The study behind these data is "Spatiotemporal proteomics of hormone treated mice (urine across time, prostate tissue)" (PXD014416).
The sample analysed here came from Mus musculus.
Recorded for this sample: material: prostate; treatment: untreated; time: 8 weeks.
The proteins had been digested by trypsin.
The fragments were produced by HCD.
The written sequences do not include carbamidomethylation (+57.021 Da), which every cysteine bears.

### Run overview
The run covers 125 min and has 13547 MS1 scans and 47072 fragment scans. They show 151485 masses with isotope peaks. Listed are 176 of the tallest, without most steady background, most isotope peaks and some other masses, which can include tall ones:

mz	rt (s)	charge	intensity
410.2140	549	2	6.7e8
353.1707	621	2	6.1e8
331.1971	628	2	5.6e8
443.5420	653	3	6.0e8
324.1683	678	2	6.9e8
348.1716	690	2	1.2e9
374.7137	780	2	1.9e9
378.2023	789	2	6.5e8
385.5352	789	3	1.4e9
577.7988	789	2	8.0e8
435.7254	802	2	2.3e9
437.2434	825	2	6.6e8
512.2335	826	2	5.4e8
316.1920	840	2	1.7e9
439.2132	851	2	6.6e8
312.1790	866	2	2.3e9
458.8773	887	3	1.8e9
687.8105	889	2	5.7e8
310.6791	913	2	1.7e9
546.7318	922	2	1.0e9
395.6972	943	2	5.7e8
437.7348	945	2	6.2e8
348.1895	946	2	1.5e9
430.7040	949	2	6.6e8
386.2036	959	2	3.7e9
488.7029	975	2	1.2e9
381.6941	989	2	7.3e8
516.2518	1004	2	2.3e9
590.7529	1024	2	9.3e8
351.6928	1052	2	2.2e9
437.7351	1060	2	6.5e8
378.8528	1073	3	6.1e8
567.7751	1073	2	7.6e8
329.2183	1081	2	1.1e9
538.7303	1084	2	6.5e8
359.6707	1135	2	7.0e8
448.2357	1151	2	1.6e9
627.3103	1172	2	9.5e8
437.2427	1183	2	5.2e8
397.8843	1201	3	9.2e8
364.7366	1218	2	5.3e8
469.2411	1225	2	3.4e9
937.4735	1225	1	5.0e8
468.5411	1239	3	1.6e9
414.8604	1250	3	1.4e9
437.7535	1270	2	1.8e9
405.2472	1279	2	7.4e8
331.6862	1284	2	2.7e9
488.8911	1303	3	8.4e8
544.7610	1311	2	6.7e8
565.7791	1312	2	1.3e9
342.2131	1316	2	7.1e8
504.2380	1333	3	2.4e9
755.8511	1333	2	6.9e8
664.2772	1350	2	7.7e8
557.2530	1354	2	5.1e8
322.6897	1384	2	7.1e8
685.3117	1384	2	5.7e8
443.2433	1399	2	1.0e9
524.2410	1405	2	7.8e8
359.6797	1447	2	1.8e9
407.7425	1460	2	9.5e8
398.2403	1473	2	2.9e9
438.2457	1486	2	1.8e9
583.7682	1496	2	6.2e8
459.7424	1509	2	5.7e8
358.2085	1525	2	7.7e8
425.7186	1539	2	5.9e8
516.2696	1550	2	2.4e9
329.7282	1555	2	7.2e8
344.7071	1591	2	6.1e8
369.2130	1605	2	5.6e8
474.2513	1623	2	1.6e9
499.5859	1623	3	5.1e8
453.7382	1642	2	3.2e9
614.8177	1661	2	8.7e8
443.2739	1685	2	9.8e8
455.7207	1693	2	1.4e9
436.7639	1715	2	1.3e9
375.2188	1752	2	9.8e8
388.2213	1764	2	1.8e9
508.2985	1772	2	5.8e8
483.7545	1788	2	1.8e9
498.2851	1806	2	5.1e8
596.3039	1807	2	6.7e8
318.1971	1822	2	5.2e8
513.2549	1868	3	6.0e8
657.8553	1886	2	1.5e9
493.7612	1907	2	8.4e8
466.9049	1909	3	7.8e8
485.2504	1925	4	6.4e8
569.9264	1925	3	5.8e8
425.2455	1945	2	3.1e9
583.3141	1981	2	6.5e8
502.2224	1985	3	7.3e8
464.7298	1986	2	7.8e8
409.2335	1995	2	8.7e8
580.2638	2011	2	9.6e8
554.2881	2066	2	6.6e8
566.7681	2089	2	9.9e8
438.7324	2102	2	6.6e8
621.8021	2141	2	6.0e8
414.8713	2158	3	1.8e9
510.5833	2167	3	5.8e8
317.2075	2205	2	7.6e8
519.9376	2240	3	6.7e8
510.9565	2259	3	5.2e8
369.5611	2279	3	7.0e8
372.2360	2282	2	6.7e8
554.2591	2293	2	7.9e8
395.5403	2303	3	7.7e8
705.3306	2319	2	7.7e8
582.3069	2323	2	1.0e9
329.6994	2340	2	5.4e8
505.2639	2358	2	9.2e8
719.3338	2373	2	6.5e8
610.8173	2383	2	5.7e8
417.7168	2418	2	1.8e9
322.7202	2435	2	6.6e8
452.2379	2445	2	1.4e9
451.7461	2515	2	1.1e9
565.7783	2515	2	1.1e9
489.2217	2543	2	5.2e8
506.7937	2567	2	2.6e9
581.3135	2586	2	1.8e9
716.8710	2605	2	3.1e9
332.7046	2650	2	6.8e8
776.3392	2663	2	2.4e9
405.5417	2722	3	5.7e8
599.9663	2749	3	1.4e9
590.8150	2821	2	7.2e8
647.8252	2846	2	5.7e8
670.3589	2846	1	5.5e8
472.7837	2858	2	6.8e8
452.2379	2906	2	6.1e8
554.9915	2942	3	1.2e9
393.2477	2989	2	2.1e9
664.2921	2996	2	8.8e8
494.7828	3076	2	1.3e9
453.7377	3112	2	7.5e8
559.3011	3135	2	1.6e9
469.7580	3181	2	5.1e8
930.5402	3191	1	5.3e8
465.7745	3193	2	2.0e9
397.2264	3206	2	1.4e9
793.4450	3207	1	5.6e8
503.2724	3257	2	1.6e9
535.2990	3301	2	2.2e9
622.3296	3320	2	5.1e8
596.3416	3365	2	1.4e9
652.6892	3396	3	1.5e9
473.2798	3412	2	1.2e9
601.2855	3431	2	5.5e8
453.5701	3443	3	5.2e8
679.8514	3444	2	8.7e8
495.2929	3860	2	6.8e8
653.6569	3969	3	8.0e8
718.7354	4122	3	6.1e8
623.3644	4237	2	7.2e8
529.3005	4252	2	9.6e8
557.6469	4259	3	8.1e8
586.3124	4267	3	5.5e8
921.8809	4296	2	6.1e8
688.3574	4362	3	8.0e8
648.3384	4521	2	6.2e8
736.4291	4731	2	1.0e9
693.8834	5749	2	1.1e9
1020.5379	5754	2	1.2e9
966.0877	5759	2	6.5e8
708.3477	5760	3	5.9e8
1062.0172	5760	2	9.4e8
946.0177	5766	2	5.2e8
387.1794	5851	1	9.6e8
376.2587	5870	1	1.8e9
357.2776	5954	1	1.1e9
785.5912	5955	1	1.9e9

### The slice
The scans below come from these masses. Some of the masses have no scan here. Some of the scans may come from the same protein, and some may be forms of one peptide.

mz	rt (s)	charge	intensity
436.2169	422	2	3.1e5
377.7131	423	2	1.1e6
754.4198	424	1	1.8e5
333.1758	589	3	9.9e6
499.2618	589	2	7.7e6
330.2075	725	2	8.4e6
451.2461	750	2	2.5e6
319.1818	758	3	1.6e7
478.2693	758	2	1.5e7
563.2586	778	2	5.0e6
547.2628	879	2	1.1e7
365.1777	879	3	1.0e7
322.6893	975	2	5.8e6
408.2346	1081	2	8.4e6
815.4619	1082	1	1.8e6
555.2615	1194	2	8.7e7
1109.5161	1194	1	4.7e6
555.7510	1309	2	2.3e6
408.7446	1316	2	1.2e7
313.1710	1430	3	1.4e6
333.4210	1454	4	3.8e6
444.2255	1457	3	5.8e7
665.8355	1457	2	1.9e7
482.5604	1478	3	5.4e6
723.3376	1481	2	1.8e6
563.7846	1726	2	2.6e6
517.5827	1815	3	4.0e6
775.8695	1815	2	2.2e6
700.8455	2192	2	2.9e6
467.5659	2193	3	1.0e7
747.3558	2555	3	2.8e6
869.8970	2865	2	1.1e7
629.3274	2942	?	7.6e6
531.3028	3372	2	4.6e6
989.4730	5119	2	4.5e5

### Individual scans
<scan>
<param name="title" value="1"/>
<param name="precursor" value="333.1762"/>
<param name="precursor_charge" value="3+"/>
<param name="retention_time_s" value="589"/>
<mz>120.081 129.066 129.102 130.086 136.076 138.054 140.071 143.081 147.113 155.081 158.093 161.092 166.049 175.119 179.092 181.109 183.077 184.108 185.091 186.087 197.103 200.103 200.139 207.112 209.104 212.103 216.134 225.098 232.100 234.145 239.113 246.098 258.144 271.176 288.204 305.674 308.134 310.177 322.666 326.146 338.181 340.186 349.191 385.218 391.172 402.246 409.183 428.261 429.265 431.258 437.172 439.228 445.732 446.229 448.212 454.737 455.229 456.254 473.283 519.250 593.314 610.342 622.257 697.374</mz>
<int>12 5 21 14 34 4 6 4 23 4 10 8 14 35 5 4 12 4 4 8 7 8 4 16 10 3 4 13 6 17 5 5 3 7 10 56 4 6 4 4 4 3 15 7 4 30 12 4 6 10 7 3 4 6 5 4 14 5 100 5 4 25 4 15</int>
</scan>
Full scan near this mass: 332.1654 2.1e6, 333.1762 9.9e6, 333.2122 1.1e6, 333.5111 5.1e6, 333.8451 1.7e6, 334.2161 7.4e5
Sequences that fit:
- AQTSHANLR (very strong)
From: Ribosome-binding protein 1 (Rrbp1, Q99PL5)
Assigned peaks: 473.283 y4+ | 305.674 y5++ | 175.119 y1+ | 402.246 y3+ | 610.342 y5+ | 697.374 y6+ | 349.191 y6++ | 455.229 y8-NH3++ | 225.098 SH internal | 183.077 b2-NH3+ | 158.093 y1-NH3+ | 288.204 y2+ | 209.104 HA internal | 186.087 AN internal | 200.103 b2+ | 197.103 SH-CO internal | 385.218 y3-NH3+ | 271.176 y2-NH3+ | 456.254 y4-NH3+ | 454.737 y8-H2O++ | 308.134 TSH-H2O internal | 326.146 TSH internal | 181.109 HA-CO internal | 593.314 y5-NH3+ | 340.186 y6-H2O++

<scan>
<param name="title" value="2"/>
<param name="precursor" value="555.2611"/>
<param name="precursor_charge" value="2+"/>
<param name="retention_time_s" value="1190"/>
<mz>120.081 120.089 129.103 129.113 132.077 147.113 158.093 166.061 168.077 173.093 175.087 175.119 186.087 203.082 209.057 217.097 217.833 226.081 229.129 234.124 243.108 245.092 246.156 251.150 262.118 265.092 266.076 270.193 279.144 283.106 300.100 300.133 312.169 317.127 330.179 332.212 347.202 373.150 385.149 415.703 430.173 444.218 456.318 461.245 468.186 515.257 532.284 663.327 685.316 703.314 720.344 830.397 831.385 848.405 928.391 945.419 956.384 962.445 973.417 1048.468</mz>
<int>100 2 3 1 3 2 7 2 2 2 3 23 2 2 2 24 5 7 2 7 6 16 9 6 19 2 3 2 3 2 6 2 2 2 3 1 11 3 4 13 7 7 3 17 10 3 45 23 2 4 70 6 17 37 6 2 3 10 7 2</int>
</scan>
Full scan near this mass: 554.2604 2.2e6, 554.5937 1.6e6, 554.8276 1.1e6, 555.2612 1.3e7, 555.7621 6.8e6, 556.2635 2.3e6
Sequences that fit:
- FNQGMANTAR (very strong)
From: Protein disulfide isomerase Creld2 (Creld2, Q9CYA0)
Assigned peaks: 120.081 imm F | 720.344 y7+ | 532.284 y5+ | 848.405 y8+ | 663.327 y6+ | 175.119 y1+ | 262.118 b2+ | 461.245 y4+ | 831.385 y8-NH3+ | 245.092 b2-NH3+ | 415.703 y8-H2O++ | 347.202 y3+ | 962.445 y9+ | 246.156 y2+ | 444.218 y4-NH3+ | 430.173 b4-NH3+ | 234.124 a2+ | 158.093 y1-NH3+ | 243.108 NQ internal | 830.397 y8-H2O+ | 703.314 y7-NH3+ | 515.257 y5-NH3+ | 373.150 b3-NH3+ | 330.179 y3-NH3+ | 945.419 y9-NH3+ | 186.087 QG internal | 317.127 QGM internal | 229.129 y2-NH3+ | 173.093 TA internal | 129.113 imm R

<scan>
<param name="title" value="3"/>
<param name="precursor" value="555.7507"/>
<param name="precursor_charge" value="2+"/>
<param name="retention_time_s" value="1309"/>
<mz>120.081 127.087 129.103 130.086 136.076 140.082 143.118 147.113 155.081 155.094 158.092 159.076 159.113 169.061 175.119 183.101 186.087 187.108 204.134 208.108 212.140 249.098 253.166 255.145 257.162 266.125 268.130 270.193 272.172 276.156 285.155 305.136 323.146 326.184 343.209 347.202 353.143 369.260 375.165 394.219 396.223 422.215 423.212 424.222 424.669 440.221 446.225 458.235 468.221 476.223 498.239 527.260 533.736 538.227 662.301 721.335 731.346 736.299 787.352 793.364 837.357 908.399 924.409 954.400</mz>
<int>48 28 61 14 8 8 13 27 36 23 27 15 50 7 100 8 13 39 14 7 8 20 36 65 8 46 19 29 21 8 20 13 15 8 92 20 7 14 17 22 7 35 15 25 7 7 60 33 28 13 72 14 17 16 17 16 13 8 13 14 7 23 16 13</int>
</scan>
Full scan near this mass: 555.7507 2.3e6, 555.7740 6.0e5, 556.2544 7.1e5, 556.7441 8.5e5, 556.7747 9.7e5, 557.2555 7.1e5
Sequences that fit: no reliable match

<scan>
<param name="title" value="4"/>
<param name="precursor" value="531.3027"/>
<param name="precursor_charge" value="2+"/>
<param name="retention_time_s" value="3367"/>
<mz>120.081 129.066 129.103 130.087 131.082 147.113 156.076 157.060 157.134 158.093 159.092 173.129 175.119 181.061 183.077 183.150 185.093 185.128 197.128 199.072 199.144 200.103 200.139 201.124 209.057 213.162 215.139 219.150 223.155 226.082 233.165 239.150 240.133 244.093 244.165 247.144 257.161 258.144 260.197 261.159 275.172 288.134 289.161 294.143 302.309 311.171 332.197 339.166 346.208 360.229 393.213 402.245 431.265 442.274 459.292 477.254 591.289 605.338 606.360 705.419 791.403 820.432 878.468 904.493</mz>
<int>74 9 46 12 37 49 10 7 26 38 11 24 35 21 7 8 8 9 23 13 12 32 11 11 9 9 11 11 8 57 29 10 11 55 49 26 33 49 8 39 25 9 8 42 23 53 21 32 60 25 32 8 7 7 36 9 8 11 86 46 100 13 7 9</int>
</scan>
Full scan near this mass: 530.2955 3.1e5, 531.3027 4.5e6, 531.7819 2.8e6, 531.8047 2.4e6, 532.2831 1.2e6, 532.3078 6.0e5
Sequences that fit:
- ENLVFLAQK (very strong)
From: Signal transducer and activator of transcription 5A (Stat5a, P42230) (or a close relative)
Assigned peaks: 606.360 y5+ | 120.081 imm F | 346.208 y3+ | 226.082 b2-H2O+ | 244.093 b2+ | 147.113 y1+ | 258.144 y2-NH3+ | 129.103 y1-H2O+ | 459.292 y4+ | 257.161 y2-H2O+ | 339.166 b3-H2O+ | 275.172 y2+ | 360.229 LVF internal | 332.197 FLA internal | 130.087 y1-NH3+ | 431.265 VFLA internal

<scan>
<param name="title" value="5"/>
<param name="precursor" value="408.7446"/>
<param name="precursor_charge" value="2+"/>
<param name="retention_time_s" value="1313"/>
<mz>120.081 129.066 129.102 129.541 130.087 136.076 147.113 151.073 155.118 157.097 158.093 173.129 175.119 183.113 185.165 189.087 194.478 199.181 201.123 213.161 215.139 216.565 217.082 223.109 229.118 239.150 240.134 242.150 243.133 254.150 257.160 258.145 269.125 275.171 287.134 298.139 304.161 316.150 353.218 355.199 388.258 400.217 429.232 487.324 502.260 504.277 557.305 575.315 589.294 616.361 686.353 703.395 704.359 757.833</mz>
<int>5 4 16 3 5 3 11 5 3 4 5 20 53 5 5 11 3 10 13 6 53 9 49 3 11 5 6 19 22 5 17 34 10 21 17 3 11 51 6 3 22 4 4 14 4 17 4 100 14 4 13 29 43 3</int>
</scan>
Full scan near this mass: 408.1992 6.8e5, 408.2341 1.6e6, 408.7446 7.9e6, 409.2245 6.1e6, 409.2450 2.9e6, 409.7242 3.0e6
Sequences that fit:
- ISEVLQK (strong)
Assigned peaks: 316.150 SEV internal | 258.145 y2-NH3+ | 703.395 y6+ | 388.258 y3+ | 275.171 y2+ | 173.129 a2+ | 257.160 y2-H2O+ | 129.102 y1-H2O+ | 487.324 y4+ | 201.123 b2+ | 147.113 y1+ | 130.087 y1-NH3+ | 183.113 b2-H2O+ | 429.232 b4+ | 616.361 y5+ | 298.139 SEV-H2O internal

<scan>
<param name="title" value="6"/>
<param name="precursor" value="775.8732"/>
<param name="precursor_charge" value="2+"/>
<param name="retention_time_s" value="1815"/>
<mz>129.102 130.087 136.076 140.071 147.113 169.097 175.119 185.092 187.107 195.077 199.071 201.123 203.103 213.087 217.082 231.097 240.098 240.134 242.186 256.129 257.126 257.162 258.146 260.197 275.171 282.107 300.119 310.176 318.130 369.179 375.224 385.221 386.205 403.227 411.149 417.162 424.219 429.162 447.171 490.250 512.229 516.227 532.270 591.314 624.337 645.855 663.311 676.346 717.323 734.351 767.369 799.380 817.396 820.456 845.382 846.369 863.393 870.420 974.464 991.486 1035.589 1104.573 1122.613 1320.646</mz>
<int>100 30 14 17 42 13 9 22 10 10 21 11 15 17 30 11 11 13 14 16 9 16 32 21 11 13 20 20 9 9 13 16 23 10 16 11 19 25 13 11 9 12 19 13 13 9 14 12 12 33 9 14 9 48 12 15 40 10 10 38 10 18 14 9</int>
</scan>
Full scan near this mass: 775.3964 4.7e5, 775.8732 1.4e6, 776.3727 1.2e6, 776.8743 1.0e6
Sequences that fit:
- ETSELKEAMEQQK (very strong)
From: Ribosome-binding protein 1 (Rrbp1, Q99PL5)
Assigned peaks: 129.102 y1-H2O+ | 147.113 y1+ | 863.393 y7+ | 991.486 y8+ | 734.351 y6+ | 258.146 y2-NH3+ | 217.082 SE internal | 130.087 y1-NH3+ | 429.162 b4-H2O+ | 386.205 y3-NH3+ | 199.071 SE-H2O internal | 300.119 b3-H2O+ | 532.270 y4+ | 1104.573 y9+ | 213.087 b2-H2O+ | 385.221 y3-H2O+ | 257.162 y2-H2O+ | 846.369 y7-NH3+ | 203.103 a2+ | 663.311 y5+ | 799.380 b7-H2O+ | 242.186 LK internal | 447.171 b4+ | 845.382 y7-H2O+ | 717.323 y6-NH3+ | 231.097 b2+ | 275.171 y2+ | 974.464 y8-NH3+ | 870.420 b8-H2O+ | 403.227 y3+ | 817.396 b7+ | 257.126 QQ internal | 1320.646 y11+ | 318.130 b3+

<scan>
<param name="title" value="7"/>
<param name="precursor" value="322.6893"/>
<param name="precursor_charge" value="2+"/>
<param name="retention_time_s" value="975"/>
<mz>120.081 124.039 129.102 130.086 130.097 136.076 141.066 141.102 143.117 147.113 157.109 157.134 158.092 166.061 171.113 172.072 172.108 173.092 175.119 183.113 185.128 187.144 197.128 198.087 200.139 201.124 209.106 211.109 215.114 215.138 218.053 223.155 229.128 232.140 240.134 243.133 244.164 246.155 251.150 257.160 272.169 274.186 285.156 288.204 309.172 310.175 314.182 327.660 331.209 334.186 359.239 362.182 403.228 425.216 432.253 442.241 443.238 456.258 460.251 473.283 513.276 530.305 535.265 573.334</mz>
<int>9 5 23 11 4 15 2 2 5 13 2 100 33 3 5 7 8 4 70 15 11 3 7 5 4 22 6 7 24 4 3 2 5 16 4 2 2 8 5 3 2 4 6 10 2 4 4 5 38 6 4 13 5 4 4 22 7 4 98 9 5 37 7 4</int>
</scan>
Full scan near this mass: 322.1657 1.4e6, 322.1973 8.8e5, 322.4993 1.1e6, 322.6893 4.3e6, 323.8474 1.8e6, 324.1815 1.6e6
Sequences that fit:
- AIGNAAK (strong)
From: Heat shock 70 kDa protein 4L (Hspa4l, P48722)
Assigned peaks: 157.134 a2+ | 460.251 y5+ | 129.102 y1-H2O+ | 201.124 y2-NH3+ | 147.113 y1+ | 185.128 b2+ | 130.086 y1-NH3+ | 285.156 IGN internal | 403.228 y4+ | 573.334 y6+ | 200.139 y2-H2O+

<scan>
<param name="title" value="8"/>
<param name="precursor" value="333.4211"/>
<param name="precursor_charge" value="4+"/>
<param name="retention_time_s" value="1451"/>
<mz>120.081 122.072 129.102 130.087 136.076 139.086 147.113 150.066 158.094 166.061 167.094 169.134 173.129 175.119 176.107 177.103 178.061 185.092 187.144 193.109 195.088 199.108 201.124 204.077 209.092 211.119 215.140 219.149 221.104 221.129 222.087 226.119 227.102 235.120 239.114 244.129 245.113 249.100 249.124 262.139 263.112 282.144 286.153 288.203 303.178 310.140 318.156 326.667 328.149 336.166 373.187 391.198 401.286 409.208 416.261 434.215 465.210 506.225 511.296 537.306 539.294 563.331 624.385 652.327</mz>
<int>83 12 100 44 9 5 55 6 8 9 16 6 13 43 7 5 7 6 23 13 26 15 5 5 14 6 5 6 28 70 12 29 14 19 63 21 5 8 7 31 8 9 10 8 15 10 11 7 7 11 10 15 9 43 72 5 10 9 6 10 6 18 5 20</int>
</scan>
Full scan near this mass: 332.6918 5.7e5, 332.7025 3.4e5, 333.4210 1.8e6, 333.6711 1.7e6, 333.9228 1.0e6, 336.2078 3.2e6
Sequences that fit:
- THPETLDKFDK (very strong)
From: Myoglobin (Mb, P04247)
Assigned peaks: 129.102 y1-H2O+ | 120.081 imm F | 239.114 b2+ | 147.113 y1+ | 130.087 y1-NH3+ | 409.208 y3+ | 262.139 y2+ | 221.104 b2-H2O+ | 244.129 y2-H2O+ | 652.327 y5+ | 391.198 y3-H2O+ | 318.156 b3-H2O+ | 336.166 b3+ | 310.140 PET-H2O internal | 465.210 b4+ | 537.306 y4+ | 506.225 DKFD internal | 326.667 y5++ | 328.149 PET internal | 211.119 a2+ | 245.113 y2-NH3+

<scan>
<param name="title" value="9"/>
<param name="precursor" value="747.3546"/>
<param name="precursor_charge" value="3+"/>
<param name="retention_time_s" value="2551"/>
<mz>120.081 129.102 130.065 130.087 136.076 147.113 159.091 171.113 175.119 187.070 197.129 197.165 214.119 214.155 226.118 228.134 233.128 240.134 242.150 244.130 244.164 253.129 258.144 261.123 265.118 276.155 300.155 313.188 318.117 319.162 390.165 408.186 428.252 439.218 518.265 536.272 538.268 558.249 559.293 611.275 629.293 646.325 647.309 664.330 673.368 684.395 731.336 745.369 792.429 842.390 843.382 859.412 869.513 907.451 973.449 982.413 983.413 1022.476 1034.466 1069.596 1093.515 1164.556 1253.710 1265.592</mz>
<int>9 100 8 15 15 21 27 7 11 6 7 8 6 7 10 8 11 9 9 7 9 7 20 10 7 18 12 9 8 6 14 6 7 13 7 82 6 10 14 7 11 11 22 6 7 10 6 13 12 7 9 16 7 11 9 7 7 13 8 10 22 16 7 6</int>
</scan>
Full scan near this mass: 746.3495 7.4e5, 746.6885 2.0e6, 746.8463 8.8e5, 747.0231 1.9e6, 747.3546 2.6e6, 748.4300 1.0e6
Sequences that fit: unassigned

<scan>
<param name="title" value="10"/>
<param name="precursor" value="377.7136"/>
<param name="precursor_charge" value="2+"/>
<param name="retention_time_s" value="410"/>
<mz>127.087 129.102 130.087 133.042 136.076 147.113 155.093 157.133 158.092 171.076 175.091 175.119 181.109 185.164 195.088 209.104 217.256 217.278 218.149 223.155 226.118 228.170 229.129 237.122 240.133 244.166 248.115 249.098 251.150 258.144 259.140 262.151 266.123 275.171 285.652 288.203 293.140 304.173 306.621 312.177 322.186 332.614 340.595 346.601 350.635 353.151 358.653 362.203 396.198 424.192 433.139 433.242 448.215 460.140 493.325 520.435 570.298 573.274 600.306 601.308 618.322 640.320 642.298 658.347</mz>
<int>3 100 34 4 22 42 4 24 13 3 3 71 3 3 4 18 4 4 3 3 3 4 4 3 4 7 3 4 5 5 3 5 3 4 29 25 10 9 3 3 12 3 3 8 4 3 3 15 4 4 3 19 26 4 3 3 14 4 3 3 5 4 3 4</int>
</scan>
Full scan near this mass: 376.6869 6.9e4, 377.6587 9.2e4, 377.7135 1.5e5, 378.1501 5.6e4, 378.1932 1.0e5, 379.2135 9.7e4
Sequences that fit:
- ALHASGAK (very strong)
From: Carbonyl reductase [NADPH] 2 (Cbr2, P08074)
Assigned peaks: 129.102 y1-H2O+ | 147.113 y1+ | 130.087 y1-NH3+ | 285.652 y6++ | 157.133 a2+ | 433.242 y5+ | 362.203 y4+ | 570.298 y6+ | 322.186 b3+ | 304.173 b3-H2O+ | 258.144 y3-NH3+ | 275.171 y3+ | 218.149 y2+

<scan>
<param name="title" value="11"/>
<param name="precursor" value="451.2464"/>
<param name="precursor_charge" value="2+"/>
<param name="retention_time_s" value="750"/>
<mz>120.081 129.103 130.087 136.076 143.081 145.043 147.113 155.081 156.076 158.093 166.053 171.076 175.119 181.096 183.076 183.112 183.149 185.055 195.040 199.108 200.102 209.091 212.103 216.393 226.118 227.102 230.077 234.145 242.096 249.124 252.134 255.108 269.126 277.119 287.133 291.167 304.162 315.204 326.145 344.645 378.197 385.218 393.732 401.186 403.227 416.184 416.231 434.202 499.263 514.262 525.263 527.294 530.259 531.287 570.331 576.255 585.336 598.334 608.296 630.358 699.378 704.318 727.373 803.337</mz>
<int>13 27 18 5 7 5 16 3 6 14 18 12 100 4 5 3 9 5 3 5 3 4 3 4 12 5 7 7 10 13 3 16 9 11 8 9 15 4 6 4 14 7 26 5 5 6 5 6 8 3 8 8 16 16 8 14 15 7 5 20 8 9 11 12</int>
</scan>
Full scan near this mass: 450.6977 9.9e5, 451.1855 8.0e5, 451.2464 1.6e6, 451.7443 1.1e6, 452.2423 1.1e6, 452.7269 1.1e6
Sequences that fit:
- DRVQVER (very strong)
From: Peripherin (Prph, P15331)
Assigned peaks: 175.119 y1+ | 393.732 y6++ | 630.358 y5+ | 255.108 b2-NH3+ | 531.287 y4+ | 304.162 y2+ | 158.093 y1-NH3+ | 727.373 b6+ | 287.133 y2-NH3+ | 499.263 b4+ | 699.378 a6+ | 385.218 y3-H2O+ | 598.334 b5+ | 403.227 y3+ | 514.262 y4-NH3+

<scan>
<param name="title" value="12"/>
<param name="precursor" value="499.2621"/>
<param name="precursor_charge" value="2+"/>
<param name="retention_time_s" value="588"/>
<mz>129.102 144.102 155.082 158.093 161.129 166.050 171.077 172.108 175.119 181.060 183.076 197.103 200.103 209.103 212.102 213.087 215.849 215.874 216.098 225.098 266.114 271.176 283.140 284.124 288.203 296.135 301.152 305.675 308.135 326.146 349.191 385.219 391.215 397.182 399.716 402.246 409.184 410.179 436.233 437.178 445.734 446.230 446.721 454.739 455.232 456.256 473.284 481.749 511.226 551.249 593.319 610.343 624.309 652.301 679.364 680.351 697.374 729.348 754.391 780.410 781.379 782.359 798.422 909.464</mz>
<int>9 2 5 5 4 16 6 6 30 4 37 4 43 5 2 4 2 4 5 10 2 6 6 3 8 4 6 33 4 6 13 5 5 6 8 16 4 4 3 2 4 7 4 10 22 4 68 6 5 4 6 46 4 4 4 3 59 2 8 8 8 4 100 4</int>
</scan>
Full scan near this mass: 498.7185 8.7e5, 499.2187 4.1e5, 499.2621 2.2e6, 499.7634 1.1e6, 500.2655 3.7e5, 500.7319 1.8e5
Same neutral mass as scan 1, at another charge and at about the same time. Shared peaks include that scan's y1+, y2+, y3+, y4+, y5+, y5++, y6+ and y6++.
Sequences that fit:
- AQTSHANLR (very strong)
From: Ribosome-binding protein 1 (Rrbp1, Q99PL5)
Assigned peaks: 798.422 y7+ | 473.284 y4+ | 697.374 y6+ | 610.343 y5+ | 200.103 b2+ | 183.076 b2-NH3+ | 305.675 y5++ | 175.119 y1+ | 455.232 y8-NH3++ | 402.246 y3+ | 349.191 y6++ | 225.098 SH internal | 454.739 y8-H2O++ | 399.716 y7++ | 288.203 y2+ | 780.410 y7-H2O+ | 301.152 b3+ | 397.182 TSHA internal | 326.146 TSH internal | 172.108 a2+ | 283.140 b3-H2O+ | 271.176 y2-NH3+ | 593.319 y5-NH3+ | 158.093 y1-NH3+ | 209.103 HA internal | 385.219 y3-NH3+ | 456.256 y4-NH3+ | 679.364 y6-H2O+ | 308.135 TSH-H2O internal | 410.179 SHAN internal | 296.135 SHA internal | 197.103 SH-CO internal | 680.351 y6-NH3+ | 284.124 b3-NH3+ | 436.233 HANL internal

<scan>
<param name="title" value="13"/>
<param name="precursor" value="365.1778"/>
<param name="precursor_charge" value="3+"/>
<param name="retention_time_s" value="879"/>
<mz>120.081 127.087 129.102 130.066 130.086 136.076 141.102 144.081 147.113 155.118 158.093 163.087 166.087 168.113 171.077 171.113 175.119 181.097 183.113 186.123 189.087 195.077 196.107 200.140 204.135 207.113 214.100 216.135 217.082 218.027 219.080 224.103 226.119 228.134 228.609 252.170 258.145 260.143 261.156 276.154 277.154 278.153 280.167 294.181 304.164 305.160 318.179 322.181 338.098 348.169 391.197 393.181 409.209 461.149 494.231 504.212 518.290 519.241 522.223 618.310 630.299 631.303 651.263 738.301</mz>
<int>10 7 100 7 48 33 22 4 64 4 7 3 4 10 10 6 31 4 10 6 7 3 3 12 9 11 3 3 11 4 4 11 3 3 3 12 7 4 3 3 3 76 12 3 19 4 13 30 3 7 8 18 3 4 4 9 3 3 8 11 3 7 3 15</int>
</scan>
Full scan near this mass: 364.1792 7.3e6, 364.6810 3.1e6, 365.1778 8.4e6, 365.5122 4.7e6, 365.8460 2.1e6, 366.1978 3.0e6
Sequences that fit:
- NLKSEEDMK (very strong)
From: Myoglobin (Mb, P04247)
Assigned peaks: 129.102 y1-H2O+ | 278.153 y2+ | 147.113 y1+ | 130.086 y1-NH3+ | 393.181 y3+ | 738.301 y6+ | 200.140 a2+ | 504.212 y4-H2O+ | 522.223 y4+ | 260.143 y2-H2O+ | 461.149 SEED internal | 651.263 y5+ | 228.134 b2+

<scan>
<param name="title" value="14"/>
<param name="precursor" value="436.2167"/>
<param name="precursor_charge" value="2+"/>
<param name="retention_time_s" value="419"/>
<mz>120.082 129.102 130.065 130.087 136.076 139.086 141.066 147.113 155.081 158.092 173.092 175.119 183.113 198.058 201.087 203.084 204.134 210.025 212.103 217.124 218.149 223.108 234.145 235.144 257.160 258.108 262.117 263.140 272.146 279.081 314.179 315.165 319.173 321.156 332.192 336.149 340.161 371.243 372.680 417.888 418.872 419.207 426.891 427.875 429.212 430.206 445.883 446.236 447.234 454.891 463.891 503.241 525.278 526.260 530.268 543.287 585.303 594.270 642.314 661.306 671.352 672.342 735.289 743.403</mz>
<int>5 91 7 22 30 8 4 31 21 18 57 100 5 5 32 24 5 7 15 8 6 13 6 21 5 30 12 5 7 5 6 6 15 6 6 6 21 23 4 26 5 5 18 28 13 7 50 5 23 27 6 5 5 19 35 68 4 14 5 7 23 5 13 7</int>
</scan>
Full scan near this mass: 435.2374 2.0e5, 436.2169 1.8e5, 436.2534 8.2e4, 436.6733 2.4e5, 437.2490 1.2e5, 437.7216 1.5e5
Sequences that fit:
- AEGAPNQGK (very strong)
From: Ribosome-binding protein 1 (Rrbp1, Q99PL5)
Assigned peaks: 129.102 y1-H2O+ | 543.287 y5+ | 173.092 a2+ | 201.087 b2+ | 147.113 y1+ | 258.108 b3+ | 671.352 y7+ | 130.087 y1-NH3+ | 340.161 PNQ internal | 526.260 y5-NH3+ | 429.212 y4-NH3+ | 272.146 y5++ | 332.192 y3+ | 315.165 y3-NH3+ | 446.236 y4+ | 204.134 y2+

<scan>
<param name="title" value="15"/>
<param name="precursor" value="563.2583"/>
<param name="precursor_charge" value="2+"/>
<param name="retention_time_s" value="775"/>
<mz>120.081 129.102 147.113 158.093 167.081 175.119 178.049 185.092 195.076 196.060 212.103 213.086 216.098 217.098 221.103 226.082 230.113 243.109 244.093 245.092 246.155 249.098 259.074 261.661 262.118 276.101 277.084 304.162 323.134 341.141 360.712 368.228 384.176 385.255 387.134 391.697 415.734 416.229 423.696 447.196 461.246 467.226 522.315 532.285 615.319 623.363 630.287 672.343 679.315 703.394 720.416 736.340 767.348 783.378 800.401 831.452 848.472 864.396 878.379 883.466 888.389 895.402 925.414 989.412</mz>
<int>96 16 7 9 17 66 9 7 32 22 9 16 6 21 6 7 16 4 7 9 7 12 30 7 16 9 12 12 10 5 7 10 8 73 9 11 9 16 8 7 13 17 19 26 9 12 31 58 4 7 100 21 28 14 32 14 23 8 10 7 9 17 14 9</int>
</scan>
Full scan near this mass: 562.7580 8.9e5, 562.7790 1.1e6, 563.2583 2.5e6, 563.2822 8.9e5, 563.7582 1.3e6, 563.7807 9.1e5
Relative to scan 2, the neutral mass is about 15.99 Da heavier. The peaks in common include that scan's b2+, y1+, y2+, y4+ and y5+. Shifted by that mass: that scan's y6+ to 679.315, y7+ to 736.340, y8+ to 864.396.
Sequences that fit:
- FNQGM[Oxidation]ANTAR (very strong)
From: Protein disulfide isomerase Creld2 (Creld2, Q9CYA0)
Assigned peaks: 120.081 imm F | 175.119 y1+ | 672.343 y7-CH4SO+ | 800.401 y8-CH4SO+ | 532.285 y5+ | 736.340 y7+ | 262.118 b2+ | 461.246 y4+ | 615.319 y6-CH4SO+ | 245.092 b2-NH3+ | 276.101 GM[Oxidation]A internal | 158.093 y1-NH3+ | 423.696 y8-H2O++ | 864.396 y8+ | 246.155 y2+ | 447.196 b4+ | 679.315 y6+

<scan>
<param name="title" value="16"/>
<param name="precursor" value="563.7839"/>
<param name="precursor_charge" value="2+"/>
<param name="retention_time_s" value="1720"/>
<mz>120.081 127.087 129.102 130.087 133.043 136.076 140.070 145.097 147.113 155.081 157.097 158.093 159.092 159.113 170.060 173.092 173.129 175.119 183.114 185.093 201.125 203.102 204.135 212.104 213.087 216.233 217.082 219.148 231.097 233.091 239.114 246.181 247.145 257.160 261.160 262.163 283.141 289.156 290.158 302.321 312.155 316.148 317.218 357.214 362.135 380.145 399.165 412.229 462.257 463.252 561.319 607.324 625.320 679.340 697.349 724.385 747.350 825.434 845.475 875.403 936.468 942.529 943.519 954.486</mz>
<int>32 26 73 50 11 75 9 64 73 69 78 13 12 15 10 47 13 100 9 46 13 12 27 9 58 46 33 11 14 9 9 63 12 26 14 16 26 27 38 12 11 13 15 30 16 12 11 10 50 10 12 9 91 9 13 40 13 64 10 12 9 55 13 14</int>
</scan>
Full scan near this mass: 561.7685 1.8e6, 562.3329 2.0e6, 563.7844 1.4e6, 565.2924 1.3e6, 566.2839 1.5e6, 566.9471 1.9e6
Sequences that fit:
- ATETVYSEVK (very strong)
From: Cell adhesion molecule CEACAM1 (Ceacam1, P31809) (or a close relative)
Assigned peaks: 625.320 y5+ | 136.076 imm Y | 129.102 y1-H2O+ | 147.113 y1+ | 155.081 b2-H2O+ | 825.434 y7+ | 145.097 a2+ | 246.181 y2+ | 213.087 TE-H2O internal | 130.087 y1-NH3+ | 462.257 y4+ | 173.092 b2+ | 724.385 y6+ | 217.082 SE internal | 357.214 y3-H2O+ | 362.135 YSE-H2O internal | 231.097 TE internal | 954.486 y8+ | 173.129 TV-CO internal | 316.148 SEV internal | 201.125 TV internal | 203.102 TE-CO internal | 380.145 YSE internal | 936.468 y8-H2O+ | 183.114 TV-H2O internal

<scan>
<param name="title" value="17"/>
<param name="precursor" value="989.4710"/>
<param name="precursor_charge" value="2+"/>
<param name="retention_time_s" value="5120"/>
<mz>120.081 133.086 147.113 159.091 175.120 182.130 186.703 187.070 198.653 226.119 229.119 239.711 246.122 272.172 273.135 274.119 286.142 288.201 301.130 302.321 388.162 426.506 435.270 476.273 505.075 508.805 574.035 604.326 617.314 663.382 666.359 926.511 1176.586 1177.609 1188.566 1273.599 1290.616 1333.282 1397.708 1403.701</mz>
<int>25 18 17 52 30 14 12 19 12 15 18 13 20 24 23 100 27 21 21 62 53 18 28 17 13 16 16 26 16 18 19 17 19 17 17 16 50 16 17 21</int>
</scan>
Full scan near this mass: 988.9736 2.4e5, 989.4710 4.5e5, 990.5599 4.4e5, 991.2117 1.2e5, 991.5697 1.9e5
Sequences that fit:
- SWNWLNGEDSAIQETVK at M+1 (very strong)
From: Growth arrest-specific protein 6 (Gas6, Q61592)
Assigned peaks: 274.119 b2+ | 388.162 b3+ | 159.091 imm W | 1290.616 y12+ | 604.326 y5+ | 273.135 WN-CO internal | 301.130 WN internal | 1403.701 y13+ | 246.122 a2+ | 187.070 GE internal | 147.113 y1+ | 476.273 y4+ | 1273.599 y12-NH3+

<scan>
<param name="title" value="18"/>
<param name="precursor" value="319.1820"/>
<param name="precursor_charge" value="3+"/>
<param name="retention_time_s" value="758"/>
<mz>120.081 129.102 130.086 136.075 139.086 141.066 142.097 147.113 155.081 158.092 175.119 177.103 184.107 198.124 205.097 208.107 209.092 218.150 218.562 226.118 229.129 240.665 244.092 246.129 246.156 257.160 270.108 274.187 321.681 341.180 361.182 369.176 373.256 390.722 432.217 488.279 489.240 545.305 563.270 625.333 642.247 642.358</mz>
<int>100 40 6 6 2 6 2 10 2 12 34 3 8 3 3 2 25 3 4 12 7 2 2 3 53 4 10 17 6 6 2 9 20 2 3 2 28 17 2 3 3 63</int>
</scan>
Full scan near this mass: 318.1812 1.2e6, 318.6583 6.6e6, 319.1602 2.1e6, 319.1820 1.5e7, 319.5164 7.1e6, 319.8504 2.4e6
Sequences that fit:
- ANKPGDVVR (very strong)
From: Cytosol aminopeptidase (Lap3, Q9CPY7)
Assigned peaks: 642.358 y6+ | 175.119 y1+ | 373.256 y3+ | 545.305 y5+ | 274.187 y2+ | 158.092 a2+ | 226.118 b5-NH3++ | 270.108 PGD internal | 369.176 PGDV internal | 321.681 y6++ | 257.160 y2-NH3+ | 625.333 y6-NH3+ | 488.279 y4+

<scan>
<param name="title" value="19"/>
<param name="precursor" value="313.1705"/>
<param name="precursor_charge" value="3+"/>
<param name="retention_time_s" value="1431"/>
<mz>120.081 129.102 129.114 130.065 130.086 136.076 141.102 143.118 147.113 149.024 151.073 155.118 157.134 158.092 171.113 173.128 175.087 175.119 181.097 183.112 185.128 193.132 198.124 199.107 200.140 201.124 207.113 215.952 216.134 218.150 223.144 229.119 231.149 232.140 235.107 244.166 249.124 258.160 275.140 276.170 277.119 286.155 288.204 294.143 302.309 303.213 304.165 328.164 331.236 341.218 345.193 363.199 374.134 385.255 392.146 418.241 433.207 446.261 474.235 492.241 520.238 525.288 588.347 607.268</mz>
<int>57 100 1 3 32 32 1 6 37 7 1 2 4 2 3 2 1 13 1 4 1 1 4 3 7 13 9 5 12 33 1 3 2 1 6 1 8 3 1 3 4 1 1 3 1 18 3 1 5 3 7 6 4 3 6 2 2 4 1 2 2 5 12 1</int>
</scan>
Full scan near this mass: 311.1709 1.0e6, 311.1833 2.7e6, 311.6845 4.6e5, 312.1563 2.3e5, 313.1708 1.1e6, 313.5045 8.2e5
Sequences that fit:
- SKFEDLAK (very strong)
From: High mobility group protein B2 (Hmgb2, P30681)
Assigned peaks: 129.102 y1-H2O+ | 120.081 imm F | 147.113 y1+ | 218.150 y2+ | 130.086 y1-NH3+ | 201.124 y2-NH3+ | 216.134 b2+ | 249.124 FE-CO internal | 345.193 b3-H2O+ | 200.140 y2-H2O+ | 363.199 b3+ | 392.146 FED internal | 331.236 y3+ | 374.134 FED-H2O internal | 198.124 b2-H2O+ | 277.119 FE internal | 446.261 y4+ | 157.134 LA-CO internal | 229.119 DL internal | 276.170 KF internal | 199.107 b2-NH3+ | 520.238 KFED internal | 492.241 b4+ | 185.128 LA internal | 474.235 b4-H2O+ | 607.268 b5+

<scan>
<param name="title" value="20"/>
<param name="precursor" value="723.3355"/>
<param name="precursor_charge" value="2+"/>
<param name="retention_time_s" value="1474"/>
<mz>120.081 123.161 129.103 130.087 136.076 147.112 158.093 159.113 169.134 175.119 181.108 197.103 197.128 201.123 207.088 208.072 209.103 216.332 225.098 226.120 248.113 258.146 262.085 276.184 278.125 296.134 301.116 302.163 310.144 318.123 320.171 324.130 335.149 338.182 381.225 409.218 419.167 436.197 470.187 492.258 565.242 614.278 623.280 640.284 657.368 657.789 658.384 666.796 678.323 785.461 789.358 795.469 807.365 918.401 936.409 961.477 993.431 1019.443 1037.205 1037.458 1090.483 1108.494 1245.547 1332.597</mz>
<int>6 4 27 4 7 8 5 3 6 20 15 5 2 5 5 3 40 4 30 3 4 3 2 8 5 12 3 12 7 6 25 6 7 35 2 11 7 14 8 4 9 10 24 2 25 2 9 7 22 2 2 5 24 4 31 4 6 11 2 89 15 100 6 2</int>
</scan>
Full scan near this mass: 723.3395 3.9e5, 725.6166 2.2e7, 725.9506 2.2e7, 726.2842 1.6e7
Sequences that fit:
- ISHATEELETCR (very strong)
From: Melanoma inhibitory activity protein 2 (Mia2, Q91ZV0)
Assigned peaks: 1108.494 y9+ | 1037.458 y8+ | 209.103 HA internal | 338.182 b3+ | 936.409 y7+ | 225.098 SH internal | 320.171 b3-H2O+ | 623.280 y10++ | 807.365 y6+ | 678.323 y5+ | 175.119 y1+ | 181.108 HA-CO internal | 1090.483 y9-H2O+ | 436.197 y3+ | 296.134 SHA internal | 1019.443 y8-H2O+ | 409.218 b4+ | 614.278 y10-H2O++ | 565.242 y4+ | 419.167 y3-NH3+ | 666.796 y11++ | 335.149 y2+ | 1245.547 y10+ | 318.123 y2-NH3+ | 278.125 SHA-H2O internal | 197.103 SH-CO internal | 158.093 y1-NH3+ | 207.088 SH-H2O internal | 201.123 b2+ | 918.401 y7-H2O+ | 492.258 b5-H2O+ | 657.789 y11-H2O++ | 381.225 a4+ | 789.358 y6-H2O+ | 262.085 TC internal

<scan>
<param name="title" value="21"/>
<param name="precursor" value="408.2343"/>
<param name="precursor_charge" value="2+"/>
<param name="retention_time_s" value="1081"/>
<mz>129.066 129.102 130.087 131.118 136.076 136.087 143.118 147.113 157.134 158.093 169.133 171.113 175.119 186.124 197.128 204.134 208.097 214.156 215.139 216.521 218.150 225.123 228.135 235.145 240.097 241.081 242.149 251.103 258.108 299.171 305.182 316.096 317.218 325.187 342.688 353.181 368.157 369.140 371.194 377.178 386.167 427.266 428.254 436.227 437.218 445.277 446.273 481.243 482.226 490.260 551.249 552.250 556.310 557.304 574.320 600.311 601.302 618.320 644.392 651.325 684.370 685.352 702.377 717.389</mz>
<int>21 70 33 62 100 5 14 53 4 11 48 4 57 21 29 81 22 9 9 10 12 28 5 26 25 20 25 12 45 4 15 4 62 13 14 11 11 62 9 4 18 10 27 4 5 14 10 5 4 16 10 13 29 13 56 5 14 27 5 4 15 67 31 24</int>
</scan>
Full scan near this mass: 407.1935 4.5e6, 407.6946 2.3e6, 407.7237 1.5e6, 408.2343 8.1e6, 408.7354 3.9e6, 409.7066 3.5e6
Sequences that fit:
- LQEQLGK (very strong)
From: Ribosome-binding protein 1 (Rrbp1, Q99PL5)
Assigned peaks: 204.134 y2+ | 129.102 y1-H2O+ | 685.352 y6-NH3+ | 317.218 y3+ | 574.320 y5+ | 147.113 y1+ | 130.087 y1-NH3+ | 702.377 y6+ | 556.310 y5-H2O+ | 225.123 b2-NH3+ | 428.254 y4-NH3+ | 242.149 b2+ | 186.124 y2-H2O+ | 386.167 QEQ internal | 684.370 y6-H2O+ | 445.277 y4+ | 342.688 y6-H2O++ | 368.157 QEQ-H2O internal | 353.181 b3-H2O+ | 427.266 y4-H2O+ | 214.156 a2+ | 371.194 b3+ | 481.243 b4-H2O+ | 482.226 b4-NH3+ | 299.171 QLG internal

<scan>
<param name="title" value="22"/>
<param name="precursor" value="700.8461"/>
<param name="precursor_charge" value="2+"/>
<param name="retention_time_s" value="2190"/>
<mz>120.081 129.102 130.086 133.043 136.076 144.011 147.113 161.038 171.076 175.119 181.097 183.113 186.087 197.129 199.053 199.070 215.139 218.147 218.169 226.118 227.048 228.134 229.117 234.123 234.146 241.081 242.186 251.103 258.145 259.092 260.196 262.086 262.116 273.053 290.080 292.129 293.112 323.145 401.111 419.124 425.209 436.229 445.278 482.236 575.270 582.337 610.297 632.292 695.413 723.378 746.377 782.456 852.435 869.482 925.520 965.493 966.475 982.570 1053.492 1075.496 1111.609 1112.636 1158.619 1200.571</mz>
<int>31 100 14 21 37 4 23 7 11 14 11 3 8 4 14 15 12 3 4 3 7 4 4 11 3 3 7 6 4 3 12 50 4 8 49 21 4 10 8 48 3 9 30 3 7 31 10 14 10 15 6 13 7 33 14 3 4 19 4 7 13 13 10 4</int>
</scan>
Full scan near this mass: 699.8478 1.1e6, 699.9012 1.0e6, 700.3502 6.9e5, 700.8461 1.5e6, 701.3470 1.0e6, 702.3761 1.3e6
Sequences that fit:
- CEELSSLHGQLK (very strong)
From: Ribosome-binding protein 1 (Rrbp1, Q99PL5)
Assigned peaks: 129.102 y1-H2O+ | 262.086 a2+ | 290.080 b2+ | 419.124 b3+ | 869.482 y8+ | 582.337 y5+ | 445.278 y4+ | 147.113 y1+ | 133.043 a1+ | 982.570 y9+ | 130.086 y1-NH3+ | 1111.609 y10+ | 782.456 y7+ | 260.196 y2+ | 695.413 y6+ | 323.145 HGQ internal | 436.229 LHGQ internal | 186.087 GQ internal | 401.111 b3-H2O+ | 242.186 y2-H2O+ | 241.081 EE-H2O internal | 259.092 EE internal

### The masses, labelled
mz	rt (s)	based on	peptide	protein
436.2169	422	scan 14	AEGAPNQGK	Rrbp1
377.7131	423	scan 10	ALHASGAK	Cbr2
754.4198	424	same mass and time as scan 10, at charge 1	ALHASGAK	Cbr2
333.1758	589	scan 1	AQTSHANLR	Rrbp1
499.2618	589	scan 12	AQTSHANLR	Rrbp1
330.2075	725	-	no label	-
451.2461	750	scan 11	DRVQVER	Prph
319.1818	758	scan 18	ANKPGDVVR	Lap3
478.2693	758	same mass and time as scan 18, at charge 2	ANKPGDVVR	Lap3
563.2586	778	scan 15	FNQGM[Oxidation]ANTAR	Creld2
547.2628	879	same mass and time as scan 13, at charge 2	NLKSEEDMK	Mb
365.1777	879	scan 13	NLKSEEDMK	Mb
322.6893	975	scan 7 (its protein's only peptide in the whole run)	AIGNAAK	Hspa4l (rests on one peptide)
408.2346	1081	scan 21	LQEQLGK	Rrbp1
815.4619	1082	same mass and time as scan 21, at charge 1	LQEQLGK	Rrbp1
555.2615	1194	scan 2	FNQGMANTAR	Creld2
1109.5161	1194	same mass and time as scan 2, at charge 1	FNQGMANTAR	Creld2
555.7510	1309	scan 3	no label	-
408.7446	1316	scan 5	ISEVLQK	-
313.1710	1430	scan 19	SKFEDLAK	Hmgb2
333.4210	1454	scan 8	THPETLDKFDK	Mb
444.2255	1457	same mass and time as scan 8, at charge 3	THPETLDKFDK	Mb
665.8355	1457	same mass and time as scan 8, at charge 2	THPETLDKFDK	Mb
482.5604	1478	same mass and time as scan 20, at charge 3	ISHATEELETCR	Mia2
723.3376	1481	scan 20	ISHATEELETCR	Mia2
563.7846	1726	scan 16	ATETVYSEVK	Ceacam1 (or a close relative)
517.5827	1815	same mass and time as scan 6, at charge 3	ETSELKEAMEQQK	Rrbp1
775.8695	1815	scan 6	ETSELKEAMEQQK	Rrbp1
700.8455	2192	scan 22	CEELSSLHGQLK	Rrbp1
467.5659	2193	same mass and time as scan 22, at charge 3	CEELSSLHGQLK	Rrbp1
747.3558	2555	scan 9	no label	-
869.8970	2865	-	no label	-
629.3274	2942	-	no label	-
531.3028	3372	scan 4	ENLVFLAQK	Stat5a (or a close relative)
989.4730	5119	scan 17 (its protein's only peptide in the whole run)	SWNWLNGEDSAIQETVK at M+1	Gas6 (rests on one peptide)

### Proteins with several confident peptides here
- Scans 1, 6, 12, 14, 21 and 22: 5 peptides of Ribosome-binding protein 1 (Rrbp1, Q99PL5). These scans cover residues 773-781, 1097-1105, 1136-1147, 1202-1214 and 1586-1592 of its 1605 residues.
- Scans 8 and 13: 2 peptides of Myoglobin (Mb, P04247). These scans cover residues 36-46 and 49-57 of its 154 residues.